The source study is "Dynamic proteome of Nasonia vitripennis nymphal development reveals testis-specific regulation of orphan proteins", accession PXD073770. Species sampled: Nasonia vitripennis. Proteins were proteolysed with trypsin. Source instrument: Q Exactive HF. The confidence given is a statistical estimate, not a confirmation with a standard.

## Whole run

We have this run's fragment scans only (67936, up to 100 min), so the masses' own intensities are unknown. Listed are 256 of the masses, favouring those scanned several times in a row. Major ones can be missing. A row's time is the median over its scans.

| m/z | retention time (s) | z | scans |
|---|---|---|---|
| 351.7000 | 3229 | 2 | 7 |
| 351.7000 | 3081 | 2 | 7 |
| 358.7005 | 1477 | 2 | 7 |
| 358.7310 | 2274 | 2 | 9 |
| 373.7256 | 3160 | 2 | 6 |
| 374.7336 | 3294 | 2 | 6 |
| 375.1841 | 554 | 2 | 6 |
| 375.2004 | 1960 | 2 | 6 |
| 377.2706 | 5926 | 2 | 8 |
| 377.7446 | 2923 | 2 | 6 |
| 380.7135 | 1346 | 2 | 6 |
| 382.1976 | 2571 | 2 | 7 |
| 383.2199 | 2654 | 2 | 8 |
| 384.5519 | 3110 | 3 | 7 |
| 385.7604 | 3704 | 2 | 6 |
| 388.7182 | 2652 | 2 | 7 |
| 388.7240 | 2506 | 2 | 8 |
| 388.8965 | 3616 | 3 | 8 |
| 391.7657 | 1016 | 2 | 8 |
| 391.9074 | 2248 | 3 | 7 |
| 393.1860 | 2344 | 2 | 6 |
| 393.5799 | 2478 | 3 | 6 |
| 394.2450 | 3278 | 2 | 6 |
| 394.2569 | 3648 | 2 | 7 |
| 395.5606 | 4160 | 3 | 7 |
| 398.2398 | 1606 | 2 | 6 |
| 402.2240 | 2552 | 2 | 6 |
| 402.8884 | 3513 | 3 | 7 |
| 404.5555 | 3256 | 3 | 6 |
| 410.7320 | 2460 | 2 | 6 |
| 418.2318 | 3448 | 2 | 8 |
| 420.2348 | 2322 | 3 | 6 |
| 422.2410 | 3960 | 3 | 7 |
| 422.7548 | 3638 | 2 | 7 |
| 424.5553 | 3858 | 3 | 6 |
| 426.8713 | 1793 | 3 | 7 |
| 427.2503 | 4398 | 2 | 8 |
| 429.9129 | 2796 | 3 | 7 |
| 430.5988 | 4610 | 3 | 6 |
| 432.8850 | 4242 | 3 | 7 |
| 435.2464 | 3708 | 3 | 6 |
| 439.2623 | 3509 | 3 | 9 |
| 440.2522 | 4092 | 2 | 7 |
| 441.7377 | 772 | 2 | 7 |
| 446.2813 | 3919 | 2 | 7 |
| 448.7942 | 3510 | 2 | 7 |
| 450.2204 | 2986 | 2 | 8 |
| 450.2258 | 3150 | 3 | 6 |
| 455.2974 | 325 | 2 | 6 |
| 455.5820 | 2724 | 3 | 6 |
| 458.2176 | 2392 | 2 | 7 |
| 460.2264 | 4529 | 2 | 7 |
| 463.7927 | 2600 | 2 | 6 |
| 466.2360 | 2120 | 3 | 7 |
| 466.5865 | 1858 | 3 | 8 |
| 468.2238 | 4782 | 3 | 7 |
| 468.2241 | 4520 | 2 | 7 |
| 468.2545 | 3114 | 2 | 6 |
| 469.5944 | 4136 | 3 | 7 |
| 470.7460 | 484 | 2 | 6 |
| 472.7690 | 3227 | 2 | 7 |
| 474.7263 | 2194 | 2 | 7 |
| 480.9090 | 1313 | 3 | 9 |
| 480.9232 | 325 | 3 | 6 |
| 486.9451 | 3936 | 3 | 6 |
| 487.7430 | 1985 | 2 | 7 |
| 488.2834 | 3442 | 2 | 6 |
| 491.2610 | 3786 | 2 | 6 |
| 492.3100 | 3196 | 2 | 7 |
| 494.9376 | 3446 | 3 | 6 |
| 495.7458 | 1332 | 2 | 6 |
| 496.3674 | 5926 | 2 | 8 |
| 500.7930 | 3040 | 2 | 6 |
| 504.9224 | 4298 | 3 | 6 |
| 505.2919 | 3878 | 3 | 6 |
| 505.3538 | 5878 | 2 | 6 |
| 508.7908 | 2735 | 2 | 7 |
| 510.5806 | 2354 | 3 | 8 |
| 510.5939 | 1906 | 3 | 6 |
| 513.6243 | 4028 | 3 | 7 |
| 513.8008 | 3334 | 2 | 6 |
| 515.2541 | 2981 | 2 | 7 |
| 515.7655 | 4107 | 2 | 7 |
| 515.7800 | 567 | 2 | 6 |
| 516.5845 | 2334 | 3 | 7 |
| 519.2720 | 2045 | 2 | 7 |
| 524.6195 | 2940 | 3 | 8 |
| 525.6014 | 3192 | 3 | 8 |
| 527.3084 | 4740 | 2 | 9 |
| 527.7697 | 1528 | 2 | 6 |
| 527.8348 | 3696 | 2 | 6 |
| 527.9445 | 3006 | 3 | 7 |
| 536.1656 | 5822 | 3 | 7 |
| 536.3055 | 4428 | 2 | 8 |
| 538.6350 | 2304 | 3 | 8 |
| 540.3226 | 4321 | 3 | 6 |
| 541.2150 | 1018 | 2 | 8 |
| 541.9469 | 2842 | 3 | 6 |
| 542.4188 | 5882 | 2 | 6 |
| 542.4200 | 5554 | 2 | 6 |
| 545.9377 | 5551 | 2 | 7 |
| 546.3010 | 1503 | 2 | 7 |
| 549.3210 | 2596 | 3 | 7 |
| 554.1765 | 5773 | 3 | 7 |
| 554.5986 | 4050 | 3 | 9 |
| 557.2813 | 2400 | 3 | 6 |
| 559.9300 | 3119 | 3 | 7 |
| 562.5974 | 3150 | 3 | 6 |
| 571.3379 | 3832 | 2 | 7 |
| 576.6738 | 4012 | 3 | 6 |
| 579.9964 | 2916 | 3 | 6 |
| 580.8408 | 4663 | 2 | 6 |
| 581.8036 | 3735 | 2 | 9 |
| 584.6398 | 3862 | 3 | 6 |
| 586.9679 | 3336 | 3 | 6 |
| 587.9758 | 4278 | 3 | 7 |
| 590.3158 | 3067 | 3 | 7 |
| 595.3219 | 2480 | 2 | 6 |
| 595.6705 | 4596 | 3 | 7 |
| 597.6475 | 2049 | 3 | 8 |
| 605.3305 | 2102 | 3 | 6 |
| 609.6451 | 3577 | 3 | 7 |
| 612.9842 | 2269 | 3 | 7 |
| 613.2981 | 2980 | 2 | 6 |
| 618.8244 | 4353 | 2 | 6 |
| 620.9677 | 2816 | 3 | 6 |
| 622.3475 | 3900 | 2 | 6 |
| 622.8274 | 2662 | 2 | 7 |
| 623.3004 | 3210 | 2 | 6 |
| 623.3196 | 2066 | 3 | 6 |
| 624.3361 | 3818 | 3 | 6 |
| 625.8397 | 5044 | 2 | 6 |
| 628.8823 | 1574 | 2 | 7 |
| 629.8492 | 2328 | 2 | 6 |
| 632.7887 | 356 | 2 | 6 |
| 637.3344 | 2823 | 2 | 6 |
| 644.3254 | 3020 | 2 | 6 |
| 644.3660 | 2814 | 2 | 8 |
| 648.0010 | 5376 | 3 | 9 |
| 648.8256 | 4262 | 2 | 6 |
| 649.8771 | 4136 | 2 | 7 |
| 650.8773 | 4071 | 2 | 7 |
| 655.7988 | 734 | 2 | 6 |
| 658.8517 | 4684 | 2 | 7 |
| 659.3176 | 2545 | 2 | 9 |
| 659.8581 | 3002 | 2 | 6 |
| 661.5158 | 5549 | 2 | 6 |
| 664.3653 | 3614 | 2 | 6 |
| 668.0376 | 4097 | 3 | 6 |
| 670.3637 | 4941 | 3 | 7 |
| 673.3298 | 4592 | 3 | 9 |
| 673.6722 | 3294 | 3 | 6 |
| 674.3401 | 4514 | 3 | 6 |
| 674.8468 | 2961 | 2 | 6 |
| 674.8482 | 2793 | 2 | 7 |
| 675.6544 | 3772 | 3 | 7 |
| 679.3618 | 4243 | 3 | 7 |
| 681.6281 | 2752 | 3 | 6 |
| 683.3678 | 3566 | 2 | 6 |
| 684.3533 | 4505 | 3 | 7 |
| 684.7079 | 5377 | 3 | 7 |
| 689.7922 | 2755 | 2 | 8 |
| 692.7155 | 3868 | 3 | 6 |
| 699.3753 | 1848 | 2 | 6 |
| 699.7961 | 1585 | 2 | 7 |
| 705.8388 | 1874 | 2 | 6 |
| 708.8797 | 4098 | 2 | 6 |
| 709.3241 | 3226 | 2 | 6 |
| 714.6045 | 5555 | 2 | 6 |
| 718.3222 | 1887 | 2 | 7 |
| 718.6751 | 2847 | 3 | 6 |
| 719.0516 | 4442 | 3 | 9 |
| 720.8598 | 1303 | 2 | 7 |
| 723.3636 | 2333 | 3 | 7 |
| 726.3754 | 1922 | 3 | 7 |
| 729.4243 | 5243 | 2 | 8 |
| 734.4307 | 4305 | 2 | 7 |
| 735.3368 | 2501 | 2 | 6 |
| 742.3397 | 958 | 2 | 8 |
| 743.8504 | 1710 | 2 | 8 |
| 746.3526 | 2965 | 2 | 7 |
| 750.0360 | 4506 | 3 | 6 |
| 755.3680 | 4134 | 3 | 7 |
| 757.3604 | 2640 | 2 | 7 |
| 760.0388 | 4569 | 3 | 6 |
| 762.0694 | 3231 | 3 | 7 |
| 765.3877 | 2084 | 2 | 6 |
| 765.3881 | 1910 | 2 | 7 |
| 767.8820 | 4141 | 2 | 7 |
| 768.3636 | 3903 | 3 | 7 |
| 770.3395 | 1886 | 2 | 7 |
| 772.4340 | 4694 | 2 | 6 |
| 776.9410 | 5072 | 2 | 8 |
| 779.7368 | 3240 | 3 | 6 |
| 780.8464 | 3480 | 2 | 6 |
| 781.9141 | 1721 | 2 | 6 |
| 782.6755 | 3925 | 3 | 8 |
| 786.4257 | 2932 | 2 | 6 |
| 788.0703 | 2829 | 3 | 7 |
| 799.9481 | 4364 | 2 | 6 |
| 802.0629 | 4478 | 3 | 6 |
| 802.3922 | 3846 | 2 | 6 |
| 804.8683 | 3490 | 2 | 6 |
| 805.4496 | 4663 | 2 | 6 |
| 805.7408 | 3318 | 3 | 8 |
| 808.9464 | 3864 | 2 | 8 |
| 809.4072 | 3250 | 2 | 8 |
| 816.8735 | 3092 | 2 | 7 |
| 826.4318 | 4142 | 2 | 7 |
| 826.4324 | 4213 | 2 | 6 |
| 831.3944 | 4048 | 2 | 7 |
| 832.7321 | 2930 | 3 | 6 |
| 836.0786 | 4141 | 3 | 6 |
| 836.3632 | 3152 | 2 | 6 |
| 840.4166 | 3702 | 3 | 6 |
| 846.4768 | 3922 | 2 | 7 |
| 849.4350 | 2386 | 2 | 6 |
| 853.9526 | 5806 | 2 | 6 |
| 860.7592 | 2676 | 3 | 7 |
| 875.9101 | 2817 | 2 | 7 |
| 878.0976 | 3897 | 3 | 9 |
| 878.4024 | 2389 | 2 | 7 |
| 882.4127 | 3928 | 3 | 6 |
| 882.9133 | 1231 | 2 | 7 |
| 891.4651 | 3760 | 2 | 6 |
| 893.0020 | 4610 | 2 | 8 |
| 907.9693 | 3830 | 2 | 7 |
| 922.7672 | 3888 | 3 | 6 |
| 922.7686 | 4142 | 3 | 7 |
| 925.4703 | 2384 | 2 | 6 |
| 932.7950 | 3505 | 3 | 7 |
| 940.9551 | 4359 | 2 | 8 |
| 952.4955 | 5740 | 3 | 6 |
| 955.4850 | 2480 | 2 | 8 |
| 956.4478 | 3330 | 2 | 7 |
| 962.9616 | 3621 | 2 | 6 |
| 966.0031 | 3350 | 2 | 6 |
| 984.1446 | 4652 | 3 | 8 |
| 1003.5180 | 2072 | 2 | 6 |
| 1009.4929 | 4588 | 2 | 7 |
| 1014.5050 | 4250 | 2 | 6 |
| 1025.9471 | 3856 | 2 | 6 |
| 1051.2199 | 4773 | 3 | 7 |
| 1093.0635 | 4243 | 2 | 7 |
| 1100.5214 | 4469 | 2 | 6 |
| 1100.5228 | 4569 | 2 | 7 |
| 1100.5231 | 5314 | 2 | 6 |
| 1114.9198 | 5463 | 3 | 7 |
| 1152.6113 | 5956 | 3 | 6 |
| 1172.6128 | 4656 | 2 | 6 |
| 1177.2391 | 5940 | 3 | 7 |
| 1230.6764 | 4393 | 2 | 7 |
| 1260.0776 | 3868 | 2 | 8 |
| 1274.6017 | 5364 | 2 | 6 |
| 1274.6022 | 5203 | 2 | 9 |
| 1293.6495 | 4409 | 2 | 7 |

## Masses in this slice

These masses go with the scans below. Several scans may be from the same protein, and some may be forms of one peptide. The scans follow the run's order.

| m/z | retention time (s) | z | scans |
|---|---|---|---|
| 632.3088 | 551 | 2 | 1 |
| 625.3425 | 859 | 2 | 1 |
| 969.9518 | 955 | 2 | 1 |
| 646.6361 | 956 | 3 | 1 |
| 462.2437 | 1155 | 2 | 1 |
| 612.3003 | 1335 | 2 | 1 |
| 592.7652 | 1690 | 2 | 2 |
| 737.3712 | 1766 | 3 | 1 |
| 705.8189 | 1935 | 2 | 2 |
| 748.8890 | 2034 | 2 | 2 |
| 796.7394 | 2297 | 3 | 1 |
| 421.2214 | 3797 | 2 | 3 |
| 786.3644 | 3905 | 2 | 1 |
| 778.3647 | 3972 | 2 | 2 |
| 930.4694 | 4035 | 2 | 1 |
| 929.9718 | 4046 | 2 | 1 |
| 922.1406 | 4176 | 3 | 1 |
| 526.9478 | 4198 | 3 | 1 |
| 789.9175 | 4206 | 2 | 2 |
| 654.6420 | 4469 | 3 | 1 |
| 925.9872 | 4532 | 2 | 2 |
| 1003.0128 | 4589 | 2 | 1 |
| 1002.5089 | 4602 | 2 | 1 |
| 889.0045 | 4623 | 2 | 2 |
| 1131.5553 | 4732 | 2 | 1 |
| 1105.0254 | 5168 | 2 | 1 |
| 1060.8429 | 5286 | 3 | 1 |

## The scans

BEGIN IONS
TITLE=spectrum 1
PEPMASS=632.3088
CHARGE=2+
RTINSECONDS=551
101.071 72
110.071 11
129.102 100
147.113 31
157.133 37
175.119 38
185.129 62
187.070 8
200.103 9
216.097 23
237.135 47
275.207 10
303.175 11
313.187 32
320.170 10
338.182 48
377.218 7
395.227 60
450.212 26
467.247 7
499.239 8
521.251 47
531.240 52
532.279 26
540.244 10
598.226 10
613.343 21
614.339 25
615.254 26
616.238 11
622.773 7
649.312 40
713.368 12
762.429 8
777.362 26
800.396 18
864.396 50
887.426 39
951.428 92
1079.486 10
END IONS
Marked peaks:
175.12 → y1
303.18 → y2
450.21 → y3
521.25 → y4
649.31 → y5
777.36 → y6
864.40 → y7
951.43 → y8
1079.49 → y9
540.24 → y9^2+
185.13 → b2
313.19 → b3
713.37 → y6-CH4SO
800.40 → y7-CH4SO
887.43 → y8-CH4SO
531.24 → y9-H2O^2+
157.13 → a2
200.10 → int AQ
216.10 → int QS
101.07 → immonium Q
Peptide: LAQSSQQAM[Oxidation]QR
Confidence in the match: secure
Close rivals: n/a
Source protein: Arf-GAP domain-containing protein (100119166, A0A7M7IPK8)

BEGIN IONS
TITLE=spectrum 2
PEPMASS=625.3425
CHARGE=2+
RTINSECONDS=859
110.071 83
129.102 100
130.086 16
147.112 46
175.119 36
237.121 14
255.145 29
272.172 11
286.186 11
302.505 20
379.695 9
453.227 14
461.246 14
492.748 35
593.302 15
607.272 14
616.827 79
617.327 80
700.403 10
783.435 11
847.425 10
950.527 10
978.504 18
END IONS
Marked peaks: none made
Peptide: unknown

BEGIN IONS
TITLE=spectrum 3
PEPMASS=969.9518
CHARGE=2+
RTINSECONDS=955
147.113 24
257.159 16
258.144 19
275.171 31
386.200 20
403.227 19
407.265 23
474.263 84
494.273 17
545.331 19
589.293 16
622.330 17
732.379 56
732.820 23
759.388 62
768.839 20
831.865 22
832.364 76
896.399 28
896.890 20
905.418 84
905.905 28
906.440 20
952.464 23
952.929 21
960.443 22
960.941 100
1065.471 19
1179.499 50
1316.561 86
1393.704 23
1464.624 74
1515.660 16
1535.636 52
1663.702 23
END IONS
Marked peaks:
147.11 → y1
275.17 → y2
403.23 → y3
474.26 → y4
589.29 → y5
905.42 → y8
1065.47 → y9
1179.50 → y10
1316.56 → y11
1515.66 → y13
831.87 → y14^2+
494.27 → b4
622.33 → b5
759.39 → b6
1464.62 → b12
732.82 → b12^2+
1663.70 → b14
832.36 → b14^2+
896.40 → b15^2+
257.16 → y2-H2O
258.14 → y2-NH3
386.20 → y3-NH3
896.89 → y15-NH3^2+
960.44 → prec-H2O^2+
960.94 → prec-NH3^2+
Peptide: KFFAQHNC[Carbamidomethyl]TTNDAQQK via the M+1 peak
Confidence in the match: secure
Close rivals: n/a
Source protein: Arf-GAP domain-containing protein (100119166, A0A7M7IPK8)

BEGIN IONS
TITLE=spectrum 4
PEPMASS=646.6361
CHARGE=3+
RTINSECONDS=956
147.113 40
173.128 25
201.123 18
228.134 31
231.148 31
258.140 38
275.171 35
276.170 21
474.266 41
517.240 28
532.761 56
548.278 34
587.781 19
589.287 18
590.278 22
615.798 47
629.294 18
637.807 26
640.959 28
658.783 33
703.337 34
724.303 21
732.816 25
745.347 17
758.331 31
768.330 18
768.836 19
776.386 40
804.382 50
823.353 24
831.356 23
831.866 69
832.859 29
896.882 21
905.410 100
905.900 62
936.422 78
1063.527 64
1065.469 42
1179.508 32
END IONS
Marked peaks:
147.11 → y1
275.17 → y2
474.27 → y4
589.29 → y5
703.34 → y6
804.38 → y7
1065.47 → y9
1179.51 → y10
658.78 → y11^2+
758.33 → y13^2+
831.87 → y14^2+
905.41 → y15^2+
276.17 → b2
517.24 → b8^2+
732.82 → b12^2+
768.33 → b13^2+
258.14 → y2-NH3
896.88 → y15-NH3^2+
724.30 → b12-NH3^2+
823.35 → b14-H2O^2+
640.96 → prec-NH3^3+
768.84 → b13^2+ M+1
Peptide: KFFAQHNC[Carbamidomethyl]TTNDAQQK
Confidence in the match: secure
Close rivals: n/a
Source protein: Arf-GAP domain-containing protein (100119166, A0A7M7IPK8)

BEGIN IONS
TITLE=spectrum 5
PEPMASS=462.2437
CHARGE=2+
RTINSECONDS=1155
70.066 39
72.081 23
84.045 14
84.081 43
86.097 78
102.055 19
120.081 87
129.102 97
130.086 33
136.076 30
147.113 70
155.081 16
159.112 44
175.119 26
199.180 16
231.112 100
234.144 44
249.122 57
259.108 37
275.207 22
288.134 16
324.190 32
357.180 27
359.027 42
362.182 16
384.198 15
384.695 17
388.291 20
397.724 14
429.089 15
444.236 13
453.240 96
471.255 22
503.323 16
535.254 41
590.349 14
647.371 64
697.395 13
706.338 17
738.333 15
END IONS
Marked peaks:
147.11 → y1
275.21 → y2
388.29 → y3
503.32 → y4
590.35 → y5
647.37 → y6
324.19 → y6^2+
397.72 → y7^2+
129.10 → y1-H2O
130.09 → y1-NH3
259.11 → b2-H2O
102.06 → a1
249.12 → a2
453.24 → prec-H2O^2+
84.05 → immonium E-H2O
84.08 → immonium K-NH3
86.10 → immonium L/I
120.08 → immonium F
Peptide: EFGSDLKK
Confidence in the match: secure
Close rivals: n/a
Source protein: Protein stoned-B (A0A7M7TDC4)

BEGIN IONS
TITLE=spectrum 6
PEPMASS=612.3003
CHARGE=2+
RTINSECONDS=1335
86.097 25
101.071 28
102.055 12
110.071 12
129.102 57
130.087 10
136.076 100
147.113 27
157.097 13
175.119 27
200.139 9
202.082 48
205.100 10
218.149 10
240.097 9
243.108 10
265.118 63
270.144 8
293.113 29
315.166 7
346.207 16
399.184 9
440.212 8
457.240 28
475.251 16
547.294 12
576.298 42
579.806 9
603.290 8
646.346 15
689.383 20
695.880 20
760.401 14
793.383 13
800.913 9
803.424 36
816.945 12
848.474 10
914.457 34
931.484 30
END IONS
Marked peaks:
147.11 → y1
218.15 → y2
346.21 → y3
475.25 → y4
576.30 → y5
689.38 → y6
803.42 → y7
931.48 → y8
293.11 → b2
129.10 → y1-H2O
130.09 → y1-NH3
200.14 → y2-H2O
457.24 → y4-H2O
914.46 → y8-NH3
265.12 → a2
603.29 → prec-H2O^2+
243.11 → int QN
86.10 → immonium L/I
101.07 → immonium Q
102.06 → immonium E
136.08 → immonium Y
Peptide: YEQNLTEQAK
Confidence in the match: secure
Close rivals: n/a
Source protein: Arf-GAP domain-containing protein (100119166, A0A7M7IPK8)

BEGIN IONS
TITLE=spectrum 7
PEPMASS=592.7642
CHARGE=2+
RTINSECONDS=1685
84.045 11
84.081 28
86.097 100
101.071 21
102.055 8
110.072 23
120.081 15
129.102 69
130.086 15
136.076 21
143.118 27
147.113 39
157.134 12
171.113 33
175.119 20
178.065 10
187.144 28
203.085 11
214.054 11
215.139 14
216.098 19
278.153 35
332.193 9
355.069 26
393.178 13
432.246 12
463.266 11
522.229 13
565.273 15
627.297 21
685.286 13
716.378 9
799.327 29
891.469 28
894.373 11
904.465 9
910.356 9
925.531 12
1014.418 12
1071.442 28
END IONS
Marked peaks:
147.11 → y1
278.15 → y2
393.18 → y3
522.23 → y4
685.29 → y5
799.33 → y6
1014.42 → y8
1071.44 → y9
171.11 → b2
129.10 → y1-H2O
130.09 → y1-NH3
910.36 → y7-NH3
143.12 → a2
216.10 → int SQ
84.05 → immonium E-H2O
84.08 → immonium K-NH3
86.10 → immonium L/I
101.07 → immonium Q
102.06 → immonium E
136.08 → immonium Y
Peptide: LGSQNYEDMK
Confidence in the match: secure
Close rivals: n/a
Source protein: Protein stoned-B (A0A7M7TDC4)

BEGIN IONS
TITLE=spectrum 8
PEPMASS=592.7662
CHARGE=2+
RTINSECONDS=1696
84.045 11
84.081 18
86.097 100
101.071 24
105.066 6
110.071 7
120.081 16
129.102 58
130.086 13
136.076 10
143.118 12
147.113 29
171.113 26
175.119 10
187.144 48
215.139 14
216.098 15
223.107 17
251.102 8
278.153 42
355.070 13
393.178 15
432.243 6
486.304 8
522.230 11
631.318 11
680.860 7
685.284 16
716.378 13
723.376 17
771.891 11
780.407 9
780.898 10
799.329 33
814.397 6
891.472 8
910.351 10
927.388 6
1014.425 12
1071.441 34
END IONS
Same precursor as scan 7 and at about the same time. Shared peaks include scan 7's b2, y1, y2, y3, y5, y6, y8 and y9.
Marked peaks:
147.11 → y1
278.15 → y2
393.18 → y3
685.28 → y5
799.33 → y6
927.39 → y7
1014.43 → y8
1071.44 → y9
171.11 → b2
129.10 → y1-H2O
130.09 → y1-NH3
143.12 → a2
216.10 → int SQ
84.05 → immonium E-H2O
84.08 → immonium K-NH3
86.10 → immonium L/I
101.07 → immonium Q
136.08 → immonium Y
Peptide: LGSQNYEDMK
Confidence in the match: secure
Close rivals: n/a
Source protein: Protein stoned-B (A0A7M7TDC4)

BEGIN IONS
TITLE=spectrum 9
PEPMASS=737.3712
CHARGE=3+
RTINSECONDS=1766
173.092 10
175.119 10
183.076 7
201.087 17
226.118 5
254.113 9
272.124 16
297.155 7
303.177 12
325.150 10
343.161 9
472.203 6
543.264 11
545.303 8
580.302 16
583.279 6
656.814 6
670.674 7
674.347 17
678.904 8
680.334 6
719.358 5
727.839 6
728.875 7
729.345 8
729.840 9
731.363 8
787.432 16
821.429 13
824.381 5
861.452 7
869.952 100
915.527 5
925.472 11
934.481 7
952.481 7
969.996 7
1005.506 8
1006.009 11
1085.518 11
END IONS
Marked peaks:
175.12 → y1
303.18 → y2
545.30 → y4
674.35 → y5
787.43 → y6
915.53 → y7
821.43 → y13^2+
869.95 → y14^2+
934.48 → y15^2+
970.00 → y16^2+
1005.51 → y17^2+
670.67 → y17^3+
201.09 → b2
272.12 → b3
343.16 → b4
472.20 → b5
925.47 → y15-H2O^2+
183.08 → b2-H2O
254.11 → b3-H2O
325.15 → b4-H2O
173.09 → a2
731.36 → prec-H2O^3+
1006.01 → y17^2+ M+1
Peptide: EAAAEPPKNEEEKIEIEQR
Confidence in the match: secure
Close rivals: n/a
Source protein: Arf-GAP domain-containing protein (100119166, A0A7M7IPK8)

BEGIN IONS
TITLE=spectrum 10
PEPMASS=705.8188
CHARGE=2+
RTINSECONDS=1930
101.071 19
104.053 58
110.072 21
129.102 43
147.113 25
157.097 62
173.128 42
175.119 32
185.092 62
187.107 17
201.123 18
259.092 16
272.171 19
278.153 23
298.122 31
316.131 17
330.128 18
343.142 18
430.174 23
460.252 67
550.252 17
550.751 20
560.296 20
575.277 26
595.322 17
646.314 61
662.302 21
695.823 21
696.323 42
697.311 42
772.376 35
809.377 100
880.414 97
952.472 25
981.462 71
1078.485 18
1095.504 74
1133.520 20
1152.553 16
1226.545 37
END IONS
Marked peaks:
175.12 → y1
272.17 → y2
460.25 → y4
575.28 → y5
646.31 → y6
809.38 → y7
880.41 → y8
981.46 → y9
1095.50 → y10
1226.55 → y11
662.30 → y12^2+
185.09 → b2
316.13 → b3
430.17 → b4
1078.49 → y10-NH3
298.12 → b3-H2O
157.10 → a2
697.31 → prec-NH3^2+
343.14 → int PMN
104.05 → immonium M
Peptide: SPMNTAYADTSPR
Confidence in the match: secure
Close rivals: n/a
Source protein: Protein stoned-B (A0A7M7TDC4)

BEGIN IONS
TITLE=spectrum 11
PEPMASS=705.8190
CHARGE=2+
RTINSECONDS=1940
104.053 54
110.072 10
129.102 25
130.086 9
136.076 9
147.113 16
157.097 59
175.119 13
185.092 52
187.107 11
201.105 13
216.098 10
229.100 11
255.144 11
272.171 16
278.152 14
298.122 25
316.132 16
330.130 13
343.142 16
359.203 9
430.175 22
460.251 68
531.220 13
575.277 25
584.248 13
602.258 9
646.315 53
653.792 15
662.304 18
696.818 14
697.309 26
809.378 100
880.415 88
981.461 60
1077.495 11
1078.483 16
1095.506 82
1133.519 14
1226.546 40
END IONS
The same precursor as scan 10 and at about the same time. Shared peaks include that scan's y5, y6, y7, y8, y9, y10, y11 and y12^2+.
Marked peaks:
175.12 → y1
272.17 → y2
359.20 → y3
460.25 → y4
575.28 → y5
646.32 → y6
809.38 → y7
880.42 → y8
981.46 → y9
1095.51 → y10
1226.55 → y11
662.30 → y12^2+
185.09 → b2
316.13 → b3
430.18 → b4
531.22 → b5
602.26 → b6
255.14 → y2-NH3
1077.50 → y10-H2O
1078.48 → y10-NH3
653.79 → y12-NH3^2+
298.12 → b3-H2O
584.25 → b6-H2O
157.10 → a2
696.82 → prec-H2O^2+
697.31 → prec-NH3^2+
201.11 → int PM-CO
216.10 → int NT
229.10 → int PM
343.14 → int PMN
104.05 → immonium M
136.08 → immonium Y
Peptide: SPMNTAYADTSPR
Confidence in the match: secure
Close rivals: n/a
Source protein: Protein stoned-B (A0A7M7TDC4)

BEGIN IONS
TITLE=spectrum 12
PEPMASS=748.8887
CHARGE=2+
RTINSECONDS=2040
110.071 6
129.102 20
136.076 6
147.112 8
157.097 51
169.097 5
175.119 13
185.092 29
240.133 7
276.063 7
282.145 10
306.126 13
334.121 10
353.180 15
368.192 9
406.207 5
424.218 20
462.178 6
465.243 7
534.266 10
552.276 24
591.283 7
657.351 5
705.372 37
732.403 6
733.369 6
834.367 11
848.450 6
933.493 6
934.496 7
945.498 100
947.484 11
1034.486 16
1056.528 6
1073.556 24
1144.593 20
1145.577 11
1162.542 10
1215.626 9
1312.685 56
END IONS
Marked peaks:
175.12 → y1
848.45 → y8
945.50 → y9
1073.56 → y10
1144.59 → y11
1215.63 → y12
1312.69 → y13
705.37 → y14^2+
185.09 → b2
282.15 → b3
353.18 → b4
424.22 → b5
552.28 → b6
1056.53 → y10-NH3
406.21 → b5-H2O
534.27 → b6-H2O
157.10 → a2
169.10 → int PA
240.13 → int PAA
368.19 → int PAAQ
465.24 → int PPAAQ
Peptide: SPPAAQPAAEITTSR
Confidence in the match: secure
Close rivals: n/a
Source protein: Protein stoned-B (A0A7M7TDC4)

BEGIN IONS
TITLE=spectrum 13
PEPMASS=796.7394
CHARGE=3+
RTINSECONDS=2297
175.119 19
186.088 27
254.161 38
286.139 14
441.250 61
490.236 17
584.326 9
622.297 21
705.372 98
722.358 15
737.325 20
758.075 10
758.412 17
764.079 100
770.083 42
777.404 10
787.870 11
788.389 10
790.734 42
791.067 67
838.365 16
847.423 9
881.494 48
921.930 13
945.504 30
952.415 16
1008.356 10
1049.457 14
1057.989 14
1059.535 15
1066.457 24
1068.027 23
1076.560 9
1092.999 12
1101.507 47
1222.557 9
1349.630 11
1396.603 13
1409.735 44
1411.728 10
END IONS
Against scan 12, this peptide measures about 891.43 Da heavier. The peaks in common include that scan's y1, y9 and y14^2+.
Marked peaks:
175.12 → y1
777.40 → y7
945.50 → y9
1409.74 → y14
705.37 → y14^2+
1068.03 → y20^2+
254.16 → b2
490.24 → b8^2+
722.36 → b13^2+
881.49 → b8-H3PO4
441.25 → b8-H3PO4^2+
764.08 → prec-H3PO4^3+
790.73 → prec-H2O^3+
791.07 → prec-NH3^3+
Peptide: RPSLTTRS[Phospho]PPAAQPAAEITTSR
Confidence in the match: uncertain
Close rivals: n/a
Source protein: Protein stoned-B (A0A7M7TDC4), if the peptide is right

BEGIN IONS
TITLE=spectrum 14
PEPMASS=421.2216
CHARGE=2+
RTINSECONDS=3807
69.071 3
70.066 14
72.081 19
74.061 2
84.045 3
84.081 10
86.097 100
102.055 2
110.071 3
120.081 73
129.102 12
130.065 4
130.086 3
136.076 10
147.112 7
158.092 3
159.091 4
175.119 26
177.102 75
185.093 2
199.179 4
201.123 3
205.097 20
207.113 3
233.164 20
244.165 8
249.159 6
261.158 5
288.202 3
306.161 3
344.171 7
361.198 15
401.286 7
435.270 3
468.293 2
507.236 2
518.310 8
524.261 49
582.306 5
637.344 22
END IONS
Marked peaks: none made
Peptide: no peptide assigned

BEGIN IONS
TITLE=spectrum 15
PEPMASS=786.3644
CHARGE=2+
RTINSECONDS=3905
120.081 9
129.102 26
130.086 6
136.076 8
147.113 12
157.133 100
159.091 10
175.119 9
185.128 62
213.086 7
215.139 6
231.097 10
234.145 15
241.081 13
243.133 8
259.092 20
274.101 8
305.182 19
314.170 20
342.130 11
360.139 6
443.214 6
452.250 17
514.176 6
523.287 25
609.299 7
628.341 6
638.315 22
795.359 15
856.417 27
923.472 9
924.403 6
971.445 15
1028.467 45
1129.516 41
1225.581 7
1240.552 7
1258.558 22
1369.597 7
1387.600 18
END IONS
Marked peaks:
147.11 → y1
234.15 → y2
305.18 → y3
452.25 → y4
523.29 → y5
638.32 → y6
856.42 → y8
971.45 → y9
1028.47 → y10
1129.52 → y11
1258.56 → y12
1387.60 → y13
185.13 → b2
314.17 → b3
443.21 → b4
129.10 → y1-H2O
130.09 → y1-NH3
1240.55 → y12-H2O
1369.60 → y13-H2O
157.13 → a2
213.09 → int ET-H2O
215.14 → int IE-CO
231.10 → int ET
241.08 → int EE-H2O
243.13 → int IE
259.09 → int EE
274.10 → int TGD
342.13 → int EET-H2O
360.14 → int EET
120.08 → immonium F
Peptide: AIEETGDAFDAFASK
Confidence in the match: secure
Close rivals: n/a
Source protein: Protein stoned-B (A0A7M7TDC4)

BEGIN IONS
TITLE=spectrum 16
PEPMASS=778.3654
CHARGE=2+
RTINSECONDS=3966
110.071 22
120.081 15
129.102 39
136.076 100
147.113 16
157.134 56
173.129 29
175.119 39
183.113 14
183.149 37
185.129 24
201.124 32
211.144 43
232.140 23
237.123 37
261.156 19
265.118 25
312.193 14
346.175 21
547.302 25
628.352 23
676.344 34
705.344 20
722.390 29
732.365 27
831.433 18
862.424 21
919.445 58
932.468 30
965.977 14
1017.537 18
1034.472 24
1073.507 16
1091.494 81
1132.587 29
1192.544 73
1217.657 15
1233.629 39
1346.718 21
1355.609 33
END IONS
Marked peaks:
175.12 → y1
547.30 → y4
676.34 → y5
862.42 → y6
919.45 → y7
1034.47 → y8
1091.49 → y9
1192.54 → y10
1355.61 → y11
201.12 → b2
183.11 → b2-H2O
346.18 → b3-H2O
173.13 → a2
237.12 → int TY-CO
265.12 → int TY
136.08 → immonium Y
Peptide: VTYTGDGWEMQLR
Confidence in the match: secure
Close rivals: n/a
Source protein: Protein stoned-B (A0A7M7TDC4)
Another precursor seems to contribute: IPLTSINISEEVNK, charge 2, m/z 778.93; its peaks: y1 147.11, b2 211.14, y2 261.16, y6 705.34, y8 932.47, y10 1132.59, y11 1233.63, y12 1346.72

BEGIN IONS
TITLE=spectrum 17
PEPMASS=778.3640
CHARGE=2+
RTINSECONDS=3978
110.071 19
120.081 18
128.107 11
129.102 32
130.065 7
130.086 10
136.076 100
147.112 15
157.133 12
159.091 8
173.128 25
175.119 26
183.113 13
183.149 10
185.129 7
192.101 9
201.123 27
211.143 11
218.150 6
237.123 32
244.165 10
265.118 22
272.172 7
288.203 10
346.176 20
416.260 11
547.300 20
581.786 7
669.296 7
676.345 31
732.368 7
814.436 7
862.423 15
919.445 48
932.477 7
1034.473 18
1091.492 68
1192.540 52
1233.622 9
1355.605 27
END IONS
Same precursor as scan 16 and at about the same time. Shared peaks include that scan's y4, y5, y6, y7, y8, y9, y10 and y11.
Marked peaks:
175.12 → y1
288.20 → y2
416.26 → y3
547.30 → y4
676.35 → y5
862.42 → y6
919.45 → y7
1034.47 → y8
1091.49 → y9
1192.54 → y10
1355.61 → y11
201.12 → b2
669.30 → y11-H2O^2+
183.11 → b2-H2O
346.18 → b3-H2O
173.13 → a2
237.12 → int TY-CO
265.12 → int TY
136.08 → immonium Y
159.09 → immonium W
Peptide: VTYTGDGWEMQLR
Confidence in the match: secure
Close rivals: n/a
Source protein: Protein stoned-B (A0A7M7TDC4)

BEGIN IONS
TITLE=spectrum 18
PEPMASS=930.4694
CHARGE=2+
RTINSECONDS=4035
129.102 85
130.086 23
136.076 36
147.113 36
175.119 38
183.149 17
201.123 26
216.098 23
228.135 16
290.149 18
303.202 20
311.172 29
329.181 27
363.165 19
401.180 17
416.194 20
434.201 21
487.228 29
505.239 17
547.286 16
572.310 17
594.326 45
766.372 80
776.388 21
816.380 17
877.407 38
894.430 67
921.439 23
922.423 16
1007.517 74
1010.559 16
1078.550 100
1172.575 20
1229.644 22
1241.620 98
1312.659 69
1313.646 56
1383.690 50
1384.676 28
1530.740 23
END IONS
Marked peaks:
147.11 → y1
303.20 → y3
594.33 → y5
766.37 → y7
894.43 → y8
1007.52 → y9
1078.55 → y10
1241.62 → y11
1312.66 → y12
1383.69 → y13
201.12 → b2
329.18 → b3
547.29 → b5
129.10 → y1-H2O
130.09 → y1-NH3
877.41 → y8-NH3
311.17 → b3-H2O
216.10 → int SQ
290.15 → int FAA
363.17 → int SQF
434.20 → int SQFA
136.08 → immonium Y
Peptide: LSQFAAYAIQGDYQGVK via the M+1 peak
Confidence in the match: secure
Close rivals: n/a
Source protein: Protein stoned-B (A0A7M7TDC4)

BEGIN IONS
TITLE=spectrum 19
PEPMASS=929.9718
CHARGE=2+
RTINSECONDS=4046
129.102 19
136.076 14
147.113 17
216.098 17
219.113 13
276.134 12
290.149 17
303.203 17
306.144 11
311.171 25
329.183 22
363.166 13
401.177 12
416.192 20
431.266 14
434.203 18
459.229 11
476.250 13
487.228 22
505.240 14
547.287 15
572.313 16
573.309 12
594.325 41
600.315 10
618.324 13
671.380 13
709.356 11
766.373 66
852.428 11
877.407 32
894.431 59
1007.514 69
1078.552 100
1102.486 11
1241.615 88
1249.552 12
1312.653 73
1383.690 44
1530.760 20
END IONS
Marked peaks:
147.11 → y1
303.20 → y3
431.27 → y4
594.33 → y5
709.36 → y6
766.37 → y7
894.43 → y8
1007.51 → y9
1078.55 → y10
1241.62 → y11
1312.65 → y12
1383.69 → y13
1530.76 → y14
329.18 → b3
476.25 → b4
547.29 → b5
618.32 → b6
852.43 → b8
129.10 → y1-H2O
877.41 → y8-NH3
311.17 → b3-H2O
600.32 → b6-H2O
216.10 → int SQ
219.11 → int FA
276.13 → int QF
290.15 → int FAA
306.14 → int AAY
363.17 → int SQF
434.20 → int SQFA
136.08 → immonium Y
Peptide: LSQFAAYAIQGDYQGVK
Confidence in the match: secure
Close rivals: n/a
Source protein: Protein stoned-B (A0A7M7TDC4)

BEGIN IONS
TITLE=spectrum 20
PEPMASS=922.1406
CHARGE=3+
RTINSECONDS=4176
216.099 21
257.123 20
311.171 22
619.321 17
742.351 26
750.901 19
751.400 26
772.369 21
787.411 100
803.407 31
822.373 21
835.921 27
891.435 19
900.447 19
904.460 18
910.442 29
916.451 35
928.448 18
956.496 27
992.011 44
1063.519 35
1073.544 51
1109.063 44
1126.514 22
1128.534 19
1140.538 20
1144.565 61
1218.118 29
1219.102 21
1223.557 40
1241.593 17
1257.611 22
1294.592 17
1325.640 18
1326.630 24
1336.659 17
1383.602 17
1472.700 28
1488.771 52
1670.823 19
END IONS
Marked peaks:
1670.82 → y15
835.92 → y15^2+
956.50 → y17^2+
992.01 → y18^2+
1073.54 → y19^2+
1109.06 → y20^2+
1144.57 → y21^2+
1218.12 → y22^2+
1325.64 → y24^2+
891.44 → y16-NH3^2+
311.17 → b3-H2O
Peptide: LSQFAAYAIQGDYQGVKEFGSDLKK via the M+1 peak
Confidence in the match: probable
Close rivals: n/a
Source protein: Protein stoned-B (A0A7M7TDC4)

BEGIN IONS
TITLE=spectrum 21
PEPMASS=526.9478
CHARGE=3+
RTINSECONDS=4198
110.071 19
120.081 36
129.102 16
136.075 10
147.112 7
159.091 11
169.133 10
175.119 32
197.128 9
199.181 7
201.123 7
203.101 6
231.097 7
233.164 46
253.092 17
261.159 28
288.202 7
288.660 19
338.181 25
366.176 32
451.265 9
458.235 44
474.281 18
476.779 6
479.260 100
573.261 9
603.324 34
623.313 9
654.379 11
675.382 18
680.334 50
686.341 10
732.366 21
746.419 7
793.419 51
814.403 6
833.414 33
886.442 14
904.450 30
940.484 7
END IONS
Marked peaks:
175.12 → y1
288.20 → y2
474.28 → y3
603.32 → y4
732.37 → y5
833.41 → y6
904.45 → y7
253.09 → b2
366.18 → b3
479.26 → b4
288.66 → b5^2+
675.38 → b6
746.42 → b7
886.44 → y7-H2O
338.18 → a3
451.27 → a4
169.13 → int PV-CO
197.13 → int PV
203.10 → int TE-CO
231.10 → int TE
110.07 → immonium H
159.09 → immonium W
Peptide: HDIIPVATEEWIR
Confidence in the match: secure
Close rivals: n/a
Source protein: Protein stoned-B (A0A7M7TDC4)
Another precursor seems to contribute: LFIGGLDYR, charge 2, m/z 527.29; its peaks: b2 261.16, y5 623.31, y6 680.33, y7 793.42, y8 940.48

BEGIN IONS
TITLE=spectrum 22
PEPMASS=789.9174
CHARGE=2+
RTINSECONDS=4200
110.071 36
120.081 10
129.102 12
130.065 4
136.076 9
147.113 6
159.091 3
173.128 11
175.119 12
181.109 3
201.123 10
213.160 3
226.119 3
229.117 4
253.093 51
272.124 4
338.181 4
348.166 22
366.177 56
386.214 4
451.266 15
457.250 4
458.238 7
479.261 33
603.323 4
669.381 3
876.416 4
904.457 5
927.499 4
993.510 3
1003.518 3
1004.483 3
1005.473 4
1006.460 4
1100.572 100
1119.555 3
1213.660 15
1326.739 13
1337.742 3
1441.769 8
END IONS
The same neutral mass as scan 21, in a different charge state and at about the same time. Recurring here: scan 21's b2, b3, b4, y1, y4 and y7.
Marked peaks:
175.12 → y1
603.32 → y4
904.46 → y7
1003.52 → y8
1100.57 → y9
1213.66 → y10
1326.74 → y11
1441.77 → y12
253.09 → b2
366.18 → b3
479.26 → b4
457.25 → y3-NH3
348.17 → b3-H2O
338.18 → a3
451.27 → a4
201.12 → int DI-CO
229.12 → int DI
110.07 → immonium H
159.09 → immonium W
Peptide: HDIIPVATEEWIR
Confidence in the match: secure
Close rivals: n/a
Source protein: Protein stoned-B (A0A7M7TDC4)

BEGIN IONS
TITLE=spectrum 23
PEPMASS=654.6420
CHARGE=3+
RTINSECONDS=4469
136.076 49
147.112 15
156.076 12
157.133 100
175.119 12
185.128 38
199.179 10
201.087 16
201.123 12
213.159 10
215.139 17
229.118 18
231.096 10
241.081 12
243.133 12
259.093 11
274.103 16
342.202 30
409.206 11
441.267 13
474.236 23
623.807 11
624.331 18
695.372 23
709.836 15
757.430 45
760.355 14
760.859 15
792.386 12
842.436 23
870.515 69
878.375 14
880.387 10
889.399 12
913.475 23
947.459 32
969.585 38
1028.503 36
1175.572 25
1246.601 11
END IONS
Relative to scan 15, this peptide measures about 390.19 Da heavier. Shared peaks include scan 15's b2 and y1. Moved by the same mass: scan 15's y2 to 624.33 (y5 here), y3 to 695.37 (y6 here), y4 to 842.44 (y7 here), y5 to 913.48 (y8 here), y6 to 1028.50 (y9 here).
Marked peaks:
147.11 → y1
409.21 → y3
624.33 → y5
695.37 → y6
842.44 → y7
913.48 → y8
1028.50 → y9
1175.57 → y10
1246.60 → y11
623.81 → y11^2+
709.84 → y13^2+
760.36 → y14^2+
889.40 → y16^2+
185.13 → b2
880.39 → y16-H2O^2+
157.13 → a2
215.14 → int IE-CO
231.10 → int ET
241.08 → int EE-H2O
243.13 → int IE
259.09 → int EE
274.10 → int TGD
760.86 → y14^2+ M+1
Peptide: AIEETGDAFDAFASKFDK
Confidence in the match: secure
Close rivals: n/a
Source protein: Protein stoned-B (A0A7M7TDC4)

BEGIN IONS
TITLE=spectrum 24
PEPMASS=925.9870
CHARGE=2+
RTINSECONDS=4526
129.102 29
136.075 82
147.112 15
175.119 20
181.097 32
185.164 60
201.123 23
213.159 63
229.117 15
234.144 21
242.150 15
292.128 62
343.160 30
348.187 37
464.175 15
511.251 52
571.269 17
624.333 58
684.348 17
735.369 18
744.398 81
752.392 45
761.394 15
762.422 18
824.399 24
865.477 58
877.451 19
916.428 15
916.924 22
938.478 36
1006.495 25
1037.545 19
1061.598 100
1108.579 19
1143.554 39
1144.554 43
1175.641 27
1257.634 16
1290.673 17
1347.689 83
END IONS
Marked peaks:
147.11 → y1
234.14 → y2
348.19 → y3
511.25 → y4
624.33 → y5
752.39 → y6
865.48 → y7
1061.60 → y9
1175.64 → y10
1290.67 → y11
1347.69 → y12
213.16 → b2
129.10 → y1-H2O
735.37 → y6-NH3
185.16 → a2
242.15 → int LQ
292.13 → int YQ
464.18 → int YQGD
136.08 → immonium Y
Peptide: LVYQGDNPVLQLYNSK
Confidence in the match: secure
Close rivals: n/a
Source protein: Protein stoned-B (A0A7M7TDC4)
Another precursor seems to contribute: SDFDQLHEDIQQAFR, charge 2, m/z 924.93; its peaks: y1 175.12, y6 762.42, y7 877.45, y8 1006.50, y9 1143.55

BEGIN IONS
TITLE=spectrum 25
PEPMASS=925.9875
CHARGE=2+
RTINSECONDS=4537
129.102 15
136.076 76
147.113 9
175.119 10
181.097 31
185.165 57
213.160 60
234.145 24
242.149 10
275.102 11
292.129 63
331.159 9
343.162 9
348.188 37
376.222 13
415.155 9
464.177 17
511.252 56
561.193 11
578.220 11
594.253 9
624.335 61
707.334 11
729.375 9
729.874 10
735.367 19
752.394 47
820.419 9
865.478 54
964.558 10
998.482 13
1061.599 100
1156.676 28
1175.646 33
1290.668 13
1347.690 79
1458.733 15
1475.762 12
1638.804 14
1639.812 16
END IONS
The same precursor as scan 24 and at about the same time. Recurring here: scan 24's y4, y5, y6, y7, y9, y10, y11 and y12.
Marked peaks:
147.11 → y1
234.15 → y2
348.19 → y3
511.25 → y4
624.34 → y5
752.39 → y6
865.48 → y7
1061.60 → y9
1175.65 → y10
1290.67 → y11
1347.69 → y12
1475.76 → y13
1638.80 → y14
213.16 → b2
376.22 → b3
129.10 → y1-H2O
331.16 → y3-NH3
735.37 → y6-NH3
1458.73 → y13-NH3
729.38 → y13-H2O^2+
185.17 → a2
242.15 → int LQ
292.13 → int YQ
415.16 → int QGDN
464.18 → int YQGD
136.08 → immonium Y
729.87 → y13-H2O^2+ M+1
1639.81 → y14 M+1
Peptide: LVYQGDNPVLQLYNSK
Confidence in the match: secure
Close rivals: n/a
Source protein: Protein stoned-B (A0A7M7TDC4)

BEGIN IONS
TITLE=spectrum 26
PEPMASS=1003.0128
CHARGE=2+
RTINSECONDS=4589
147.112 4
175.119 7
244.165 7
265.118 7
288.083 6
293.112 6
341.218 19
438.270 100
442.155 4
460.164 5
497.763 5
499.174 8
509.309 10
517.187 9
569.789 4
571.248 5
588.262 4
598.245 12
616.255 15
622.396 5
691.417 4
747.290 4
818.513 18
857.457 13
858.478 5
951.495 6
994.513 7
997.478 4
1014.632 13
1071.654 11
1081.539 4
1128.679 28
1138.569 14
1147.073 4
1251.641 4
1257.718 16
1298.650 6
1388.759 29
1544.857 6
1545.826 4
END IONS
Marked peaks:
147.11 → y1
244.17 → y2
341.22 → y3
438.27 → y4
509.31 → y5
622.40 → y6
818.51 → y8
1014.63 → y10
1071.65 → y11
1128.68 → y12
1257.72 → y13
1388.76 → y14
1544.86 → y16
288.08 → b3
460.16 → b5
517.19 → b6
616.26 → b7
747.29 → b8
442.16 → b5-H2O
499.17 → b6-H2O
598.25 → b7-H2O
588.26 → a7
Peptide: DGDATGVMEGGPVPVLAPPPK via the M+1 peak
Confidence in the match: secure
Close rivals: n/a
Source protein: Protein stoned-B (A0A7M7TDC4)

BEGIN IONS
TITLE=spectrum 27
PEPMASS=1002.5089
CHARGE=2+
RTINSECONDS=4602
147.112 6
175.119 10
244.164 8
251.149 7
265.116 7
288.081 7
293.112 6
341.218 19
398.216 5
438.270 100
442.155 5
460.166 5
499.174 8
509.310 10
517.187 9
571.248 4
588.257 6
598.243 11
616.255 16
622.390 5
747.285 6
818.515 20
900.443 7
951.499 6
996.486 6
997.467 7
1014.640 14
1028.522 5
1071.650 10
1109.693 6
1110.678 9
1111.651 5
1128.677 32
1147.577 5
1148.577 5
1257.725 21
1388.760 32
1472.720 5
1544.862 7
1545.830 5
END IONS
Marked peaks:
147.11 → y1
244.16 → y2
341.22 → y3
438.27 → y4
509.31 → y5
622.39 → y6
818.52 → y8
1014.64 → y10
1071.65 → y11
1128.68 → y12
1257.73 → y13
1388.76 → y14
1544.86 → y16
288.08 → b3
460.17 → b5
517.19 → b6
616.26 → b7
747.29 → b8
1111.65 → y12-NH3
442.16 → b5-H2O
499.17 → b6-H2O
598.24 → b7-H2O
588.26 → a7
Peptide: DGDATGVMEGGPVPVLAPPPK
Confidence in the match: secure
Close rivals: n/a
Source protein: Protein stoned-B (A0A7M7TDC4)

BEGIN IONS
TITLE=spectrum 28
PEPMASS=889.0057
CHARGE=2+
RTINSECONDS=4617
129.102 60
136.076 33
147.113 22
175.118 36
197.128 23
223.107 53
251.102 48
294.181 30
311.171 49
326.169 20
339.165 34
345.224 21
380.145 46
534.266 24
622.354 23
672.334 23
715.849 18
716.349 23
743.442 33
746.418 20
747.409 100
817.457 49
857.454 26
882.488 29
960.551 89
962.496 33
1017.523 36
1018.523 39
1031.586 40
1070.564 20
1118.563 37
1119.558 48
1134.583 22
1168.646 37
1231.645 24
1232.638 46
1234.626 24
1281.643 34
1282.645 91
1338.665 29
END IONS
Marked peaks:
147.11 → y1
294.18 → y2
622.35 → y5
960.55 → y8
1031.59 → y9
1168.65 → y10
747.41 → y13^2+
746.42 → b7
817.46 → b8
129.10 → y1-H2O
326.17 → int PVE
534.27 → int PVEHA
Peptide: LGLPVEHAPQISQLFK
Confidence in the match: probable
Close rivals: n/a
Source protein: Protein stoned-B (A0A7M7TDC4)

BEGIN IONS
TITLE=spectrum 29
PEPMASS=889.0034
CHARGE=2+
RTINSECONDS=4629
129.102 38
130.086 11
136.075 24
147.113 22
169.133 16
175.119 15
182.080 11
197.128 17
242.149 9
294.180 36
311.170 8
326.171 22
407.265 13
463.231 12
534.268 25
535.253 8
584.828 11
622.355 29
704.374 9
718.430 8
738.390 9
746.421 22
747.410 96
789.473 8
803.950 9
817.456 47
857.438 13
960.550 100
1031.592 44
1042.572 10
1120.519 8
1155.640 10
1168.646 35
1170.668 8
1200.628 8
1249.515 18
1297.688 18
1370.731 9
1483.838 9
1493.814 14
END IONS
Same precursor as scan 28 and at about the same time. Shared peaks include scan 28's b8, y1, y2, y5, y8, y9, y10 and y13^2+.
Marked peaks:
147.11 → y1
294.18 → y2
407.27 → y3
622.36 → y5
960.55 → y8
1031.59 → y9
1168.65 → y10
584.83 → y10^2+
1297.69 → y11
1493.81 → y13
747.41 → y13^2+
803.95 → y14^2+
746.42 → b7
817.46 → b8
1042.57 → b10
1155.64 → b11
1370.73 → b13
1483.84 → b14
129.10 → y1-H2O
130.09 → y1-NH3
169.13 → int PV-CO
197.13 → int PV
242.15 → int QI
326.17 → int PVE
463.23 → int PVEH
534.27 → int PVEHA
Peptide: LGLPVEHAPQISQLFK
Confidence in the match: secure
Close rivals: n/a
Source protein: Protein stoned-B (A0A7M7TDC4)

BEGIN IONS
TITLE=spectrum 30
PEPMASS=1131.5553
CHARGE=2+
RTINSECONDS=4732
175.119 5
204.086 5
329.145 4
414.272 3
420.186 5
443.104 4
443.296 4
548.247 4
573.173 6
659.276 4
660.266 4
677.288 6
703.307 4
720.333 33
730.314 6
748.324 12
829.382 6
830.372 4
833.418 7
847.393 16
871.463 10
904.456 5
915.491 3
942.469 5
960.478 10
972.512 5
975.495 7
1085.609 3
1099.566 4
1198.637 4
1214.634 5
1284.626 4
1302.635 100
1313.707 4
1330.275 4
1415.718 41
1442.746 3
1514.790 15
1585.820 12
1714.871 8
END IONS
Marked peaks:
175.12 → y1
720.33 → y6
833.42 → y7
904.46 → y8
975.50 → y9
1302.64 → y12
1415.72 → y13
1514.79 → y14
1585.82 → y15
1714.87 → y16
420.19 → b5
548.25 → b6
677.29 → b7
748.32 → b8
847.39 → b9
960.48 → b10
703.31 → y6-NH3
1284.63 → y12-H2O
659.28 → b7-H2O
660.27 → b7-NH3
730.31 → b8-H2O
829.38 → b9-H2O
830.37 → b9-NH3
942.47 → b10-H2O
329.15 → int AQE
Peptide: SGGFAQEAVLPTEAALPSEMTR
Confidence in the match: secure
Close rivals: n/a
Source protein: Protein stoned-B (A0A7M7TDC4)

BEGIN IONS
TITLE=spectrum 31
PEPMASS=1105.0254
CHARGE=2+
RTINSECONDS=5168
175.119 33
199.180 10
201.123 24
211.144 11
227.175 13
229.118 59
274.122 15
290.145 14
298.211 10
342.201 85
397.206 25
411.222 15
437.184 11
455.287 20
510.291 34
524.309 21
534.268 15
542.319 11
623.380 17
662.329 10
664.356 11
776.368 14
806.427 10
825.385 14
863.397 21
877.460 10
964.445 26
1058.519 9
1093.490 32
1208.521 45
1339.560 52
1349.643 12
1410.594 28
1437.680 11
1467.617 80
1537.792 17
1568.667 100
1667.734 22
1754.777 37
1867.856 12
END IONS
Marked peaks:
175.12 → y1
290.15 → y2
534.27 → y4
662.33 → y5
776.37 → y6
863.40 → y7
964.45 → y8
1093.49 → y9
1208.52 → y10
1339.56 → y11
1410.59 → y12
1467.62 → y13
1568.67 → y14
1667.73 → y15
1754.78 → y16
1867.86 → y17
229.12 → b2
342.20 → b3
455.29 → b4
542.32 → b5
524.31 → b5-H2O
623.38 → b6-H2O
201.12 → a2
199.18 → int LI-CO
227.18 → int LI
Peptide: DLILSVTGAMDETSNQMLDR
Confidence in the match: secure
Close rivals: n/a
Source protein: Protein stoned-B (A0A7M7TDC4)

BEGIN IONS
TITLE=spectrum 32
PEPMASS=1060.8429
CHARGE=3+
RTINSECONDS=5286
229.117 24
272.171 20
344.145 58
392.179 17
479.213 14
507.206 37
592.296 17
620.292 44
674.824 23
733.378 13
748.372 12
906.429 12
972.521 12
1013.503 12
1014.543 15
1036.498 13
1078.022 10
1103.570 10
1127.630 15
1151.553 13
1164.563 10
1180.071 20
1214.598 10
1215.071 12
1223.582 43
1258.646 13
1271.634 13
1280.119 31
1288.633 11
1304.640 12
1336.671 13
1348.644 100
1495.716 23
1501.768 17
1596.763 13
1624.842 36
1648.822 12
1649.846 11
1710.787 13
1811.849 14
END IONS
Marked peaks:
272.17 → y2
1036.50 → y10
1164.56 → y12
1348.64 → y14
674.82 → y14^2+
1495.72 → y15
1596.76 → y16
1710.79 → y17
1811.85 → y18
906.43 → y18^2+
1013.50 → y20^2+
1078.02 → y21^2+
1151.55 → y22^2+
1180.07 → y23^2+
1223.58 → y24^2+
1280.12 → y25^2+
1336.67 → y26^2+
229.12 → b2
344.15 → b3
507.21 → b4
620.29 → b5
733.38 → b6
1215.07 → y24-NH3^2+
479.21 → a4
592.30 → a5
392.18 → int LDY
Peptide: DLDYLISGFETLTNTFPSGASSSNSSSKPR via the M+2 peak
Confidence in the match: secure
Close rivals: n/a
Source protein: Arf-GAP domain-containing protein (100119166, A0A7M7IPK8)

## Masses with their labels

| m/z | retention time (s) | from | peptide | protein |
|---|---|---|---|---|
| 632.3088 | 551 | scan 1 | LAQSSQQAM[Oxidation]QR | Arf-GAP domain-containing protein (A0A7M7IPK8) |
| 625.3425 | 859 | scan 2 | unknown | - |
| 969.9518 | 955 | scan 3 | KFFAQHNC[Carbamidomethyl]TTNDAQQK via the M+1 peak | Arf-GAP domain-containing protein (A0A7M7IPK8) |
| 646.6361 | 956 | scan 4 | KFFAQHNC[Carbamidomethyl]TTNDAQQK | Arf-GAP domain-containing protein (A0A7M7IPK8) |
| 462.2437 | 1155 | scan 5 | EFGSDLKK | Protein stoned-B (A0A7M7TDC4) |
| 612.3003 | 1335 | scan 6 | YEQNLTEQAK | Arf-GAP domain-containing protein (A0A7M7IPK8) |
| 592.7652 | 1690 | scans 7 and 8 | LGSQNYEDMK | Protein stoned-B (A0A7M7TDC4) |
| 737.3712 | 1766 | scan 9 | EAAAEPPKNEEEKIEIEQR | Arf-GAP domain-containing protein (A0A7M7IPK8) |
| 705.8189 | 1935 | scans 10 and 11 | SPMNTAYADTSPR | Protein stoned-B (A0A7M7TDC4) |
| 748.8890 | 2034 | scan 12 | SPPAAQPAAEITTSR | Protein stoned-B (A0A7M7TDC4) |
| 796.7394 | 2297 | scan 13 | RPSLTTRS[Phospho]PPAAQPAAEITTSR (uncertain) | Protein stoned-B (A0A7M7TDC4), if the peptide is right |
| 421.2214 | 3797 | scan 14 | unknown | - |
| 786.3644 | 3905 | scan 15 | AIEETGDAFDAFASK | Protein stoned-B (A0A7M7TDC4) |
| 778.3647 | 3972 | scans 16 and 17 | VTYTGDGWEMQLR | Protein stoned-B (A0A7M7TDC4) |
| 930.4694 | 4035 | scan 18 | LSQFAAYAIQGDYQGVK via the M+1 peak | Protein stoned-B (A0A7M7TDC4) |
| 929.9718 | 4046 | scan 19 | LSQFAAYAIQGDYQGVK | Protein stoned-B (A0A7M7TDC4) |
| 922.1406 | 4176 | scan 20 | LSQFAAYAIQGDYQGVKEFGSDLKK via the M+1 peak | Protein stoned-B (A0A7M7TDC4) |
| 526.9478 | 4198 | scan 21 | HDIIPVATEEWIR | Protein stoned-B (A0A7M7TDC4) |
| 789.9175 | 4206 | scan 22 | HDIIPVATEEWIR | Protein stoned-B (A0A7M7TDC4) |
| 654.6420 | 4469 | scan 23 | AIEETGDAFDAFASKFDK | Protein stoned-B (A0A7M7TDC4) |
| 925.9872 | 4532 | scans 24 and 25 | LVYQGDNPVLQLYNSK | Protein stoned-B (A0A7M7TDC4) |
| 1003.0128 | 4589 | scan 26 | DGDATGVMEGGPVPVLAPPPK via the M+1 peak | Protein stoned-B (A0A7M7TDC4) |
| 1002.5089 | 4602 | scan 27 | DGDATGVMEGGPVPVLAPPPK | Protein stoned-B (A0A7M7TDC4) |
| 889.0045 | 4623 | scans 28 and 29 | LGLPVEHAPQISQLFK | Protein stoned-B (A0A7M7TDC4) |
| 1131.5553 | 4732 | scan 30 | SGGFAQEAVLPTEAALPSEMTR | Protein stoned-B (A0A7M7TDC4) |
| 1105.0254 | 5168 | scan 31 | DLILSVTGAMDETSNQMLDR | Protein stoned-B (A0A7M7TDC4) |
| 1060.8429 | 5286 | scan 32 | DLDYLISGFETLTNTFPSGASSSNSSSKPR via the M+2 peak | Arf-GAP domain-containing protein (A0A7M7IPK8) |

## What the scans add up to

- Scans 1, 3, 4, 6, 9 and 32: 5 peptides of Arf-GAP domain-containing protein (100119166, A0A7M7IPK8). These scans cover residues 91-106, 119-129, 281-299, 304-313 and 379-408 of its 568 residues.
- Scans 5, 7, 8, 10, 11, 12, 15, 16, 17, 18, 19, 20, 21, 22, 23, 24, 25, 26, 27, 28, 29, 30 and 31: 15 peptides of Protein stoned-B (A0A7M7TDC4). These scans cover residues 158-177, 309-323, 431-448, 541-574, 581-602, 628-640, 660-675, 737-787 and 872-884 of its 1173 residues. Scan 13 may belong here too.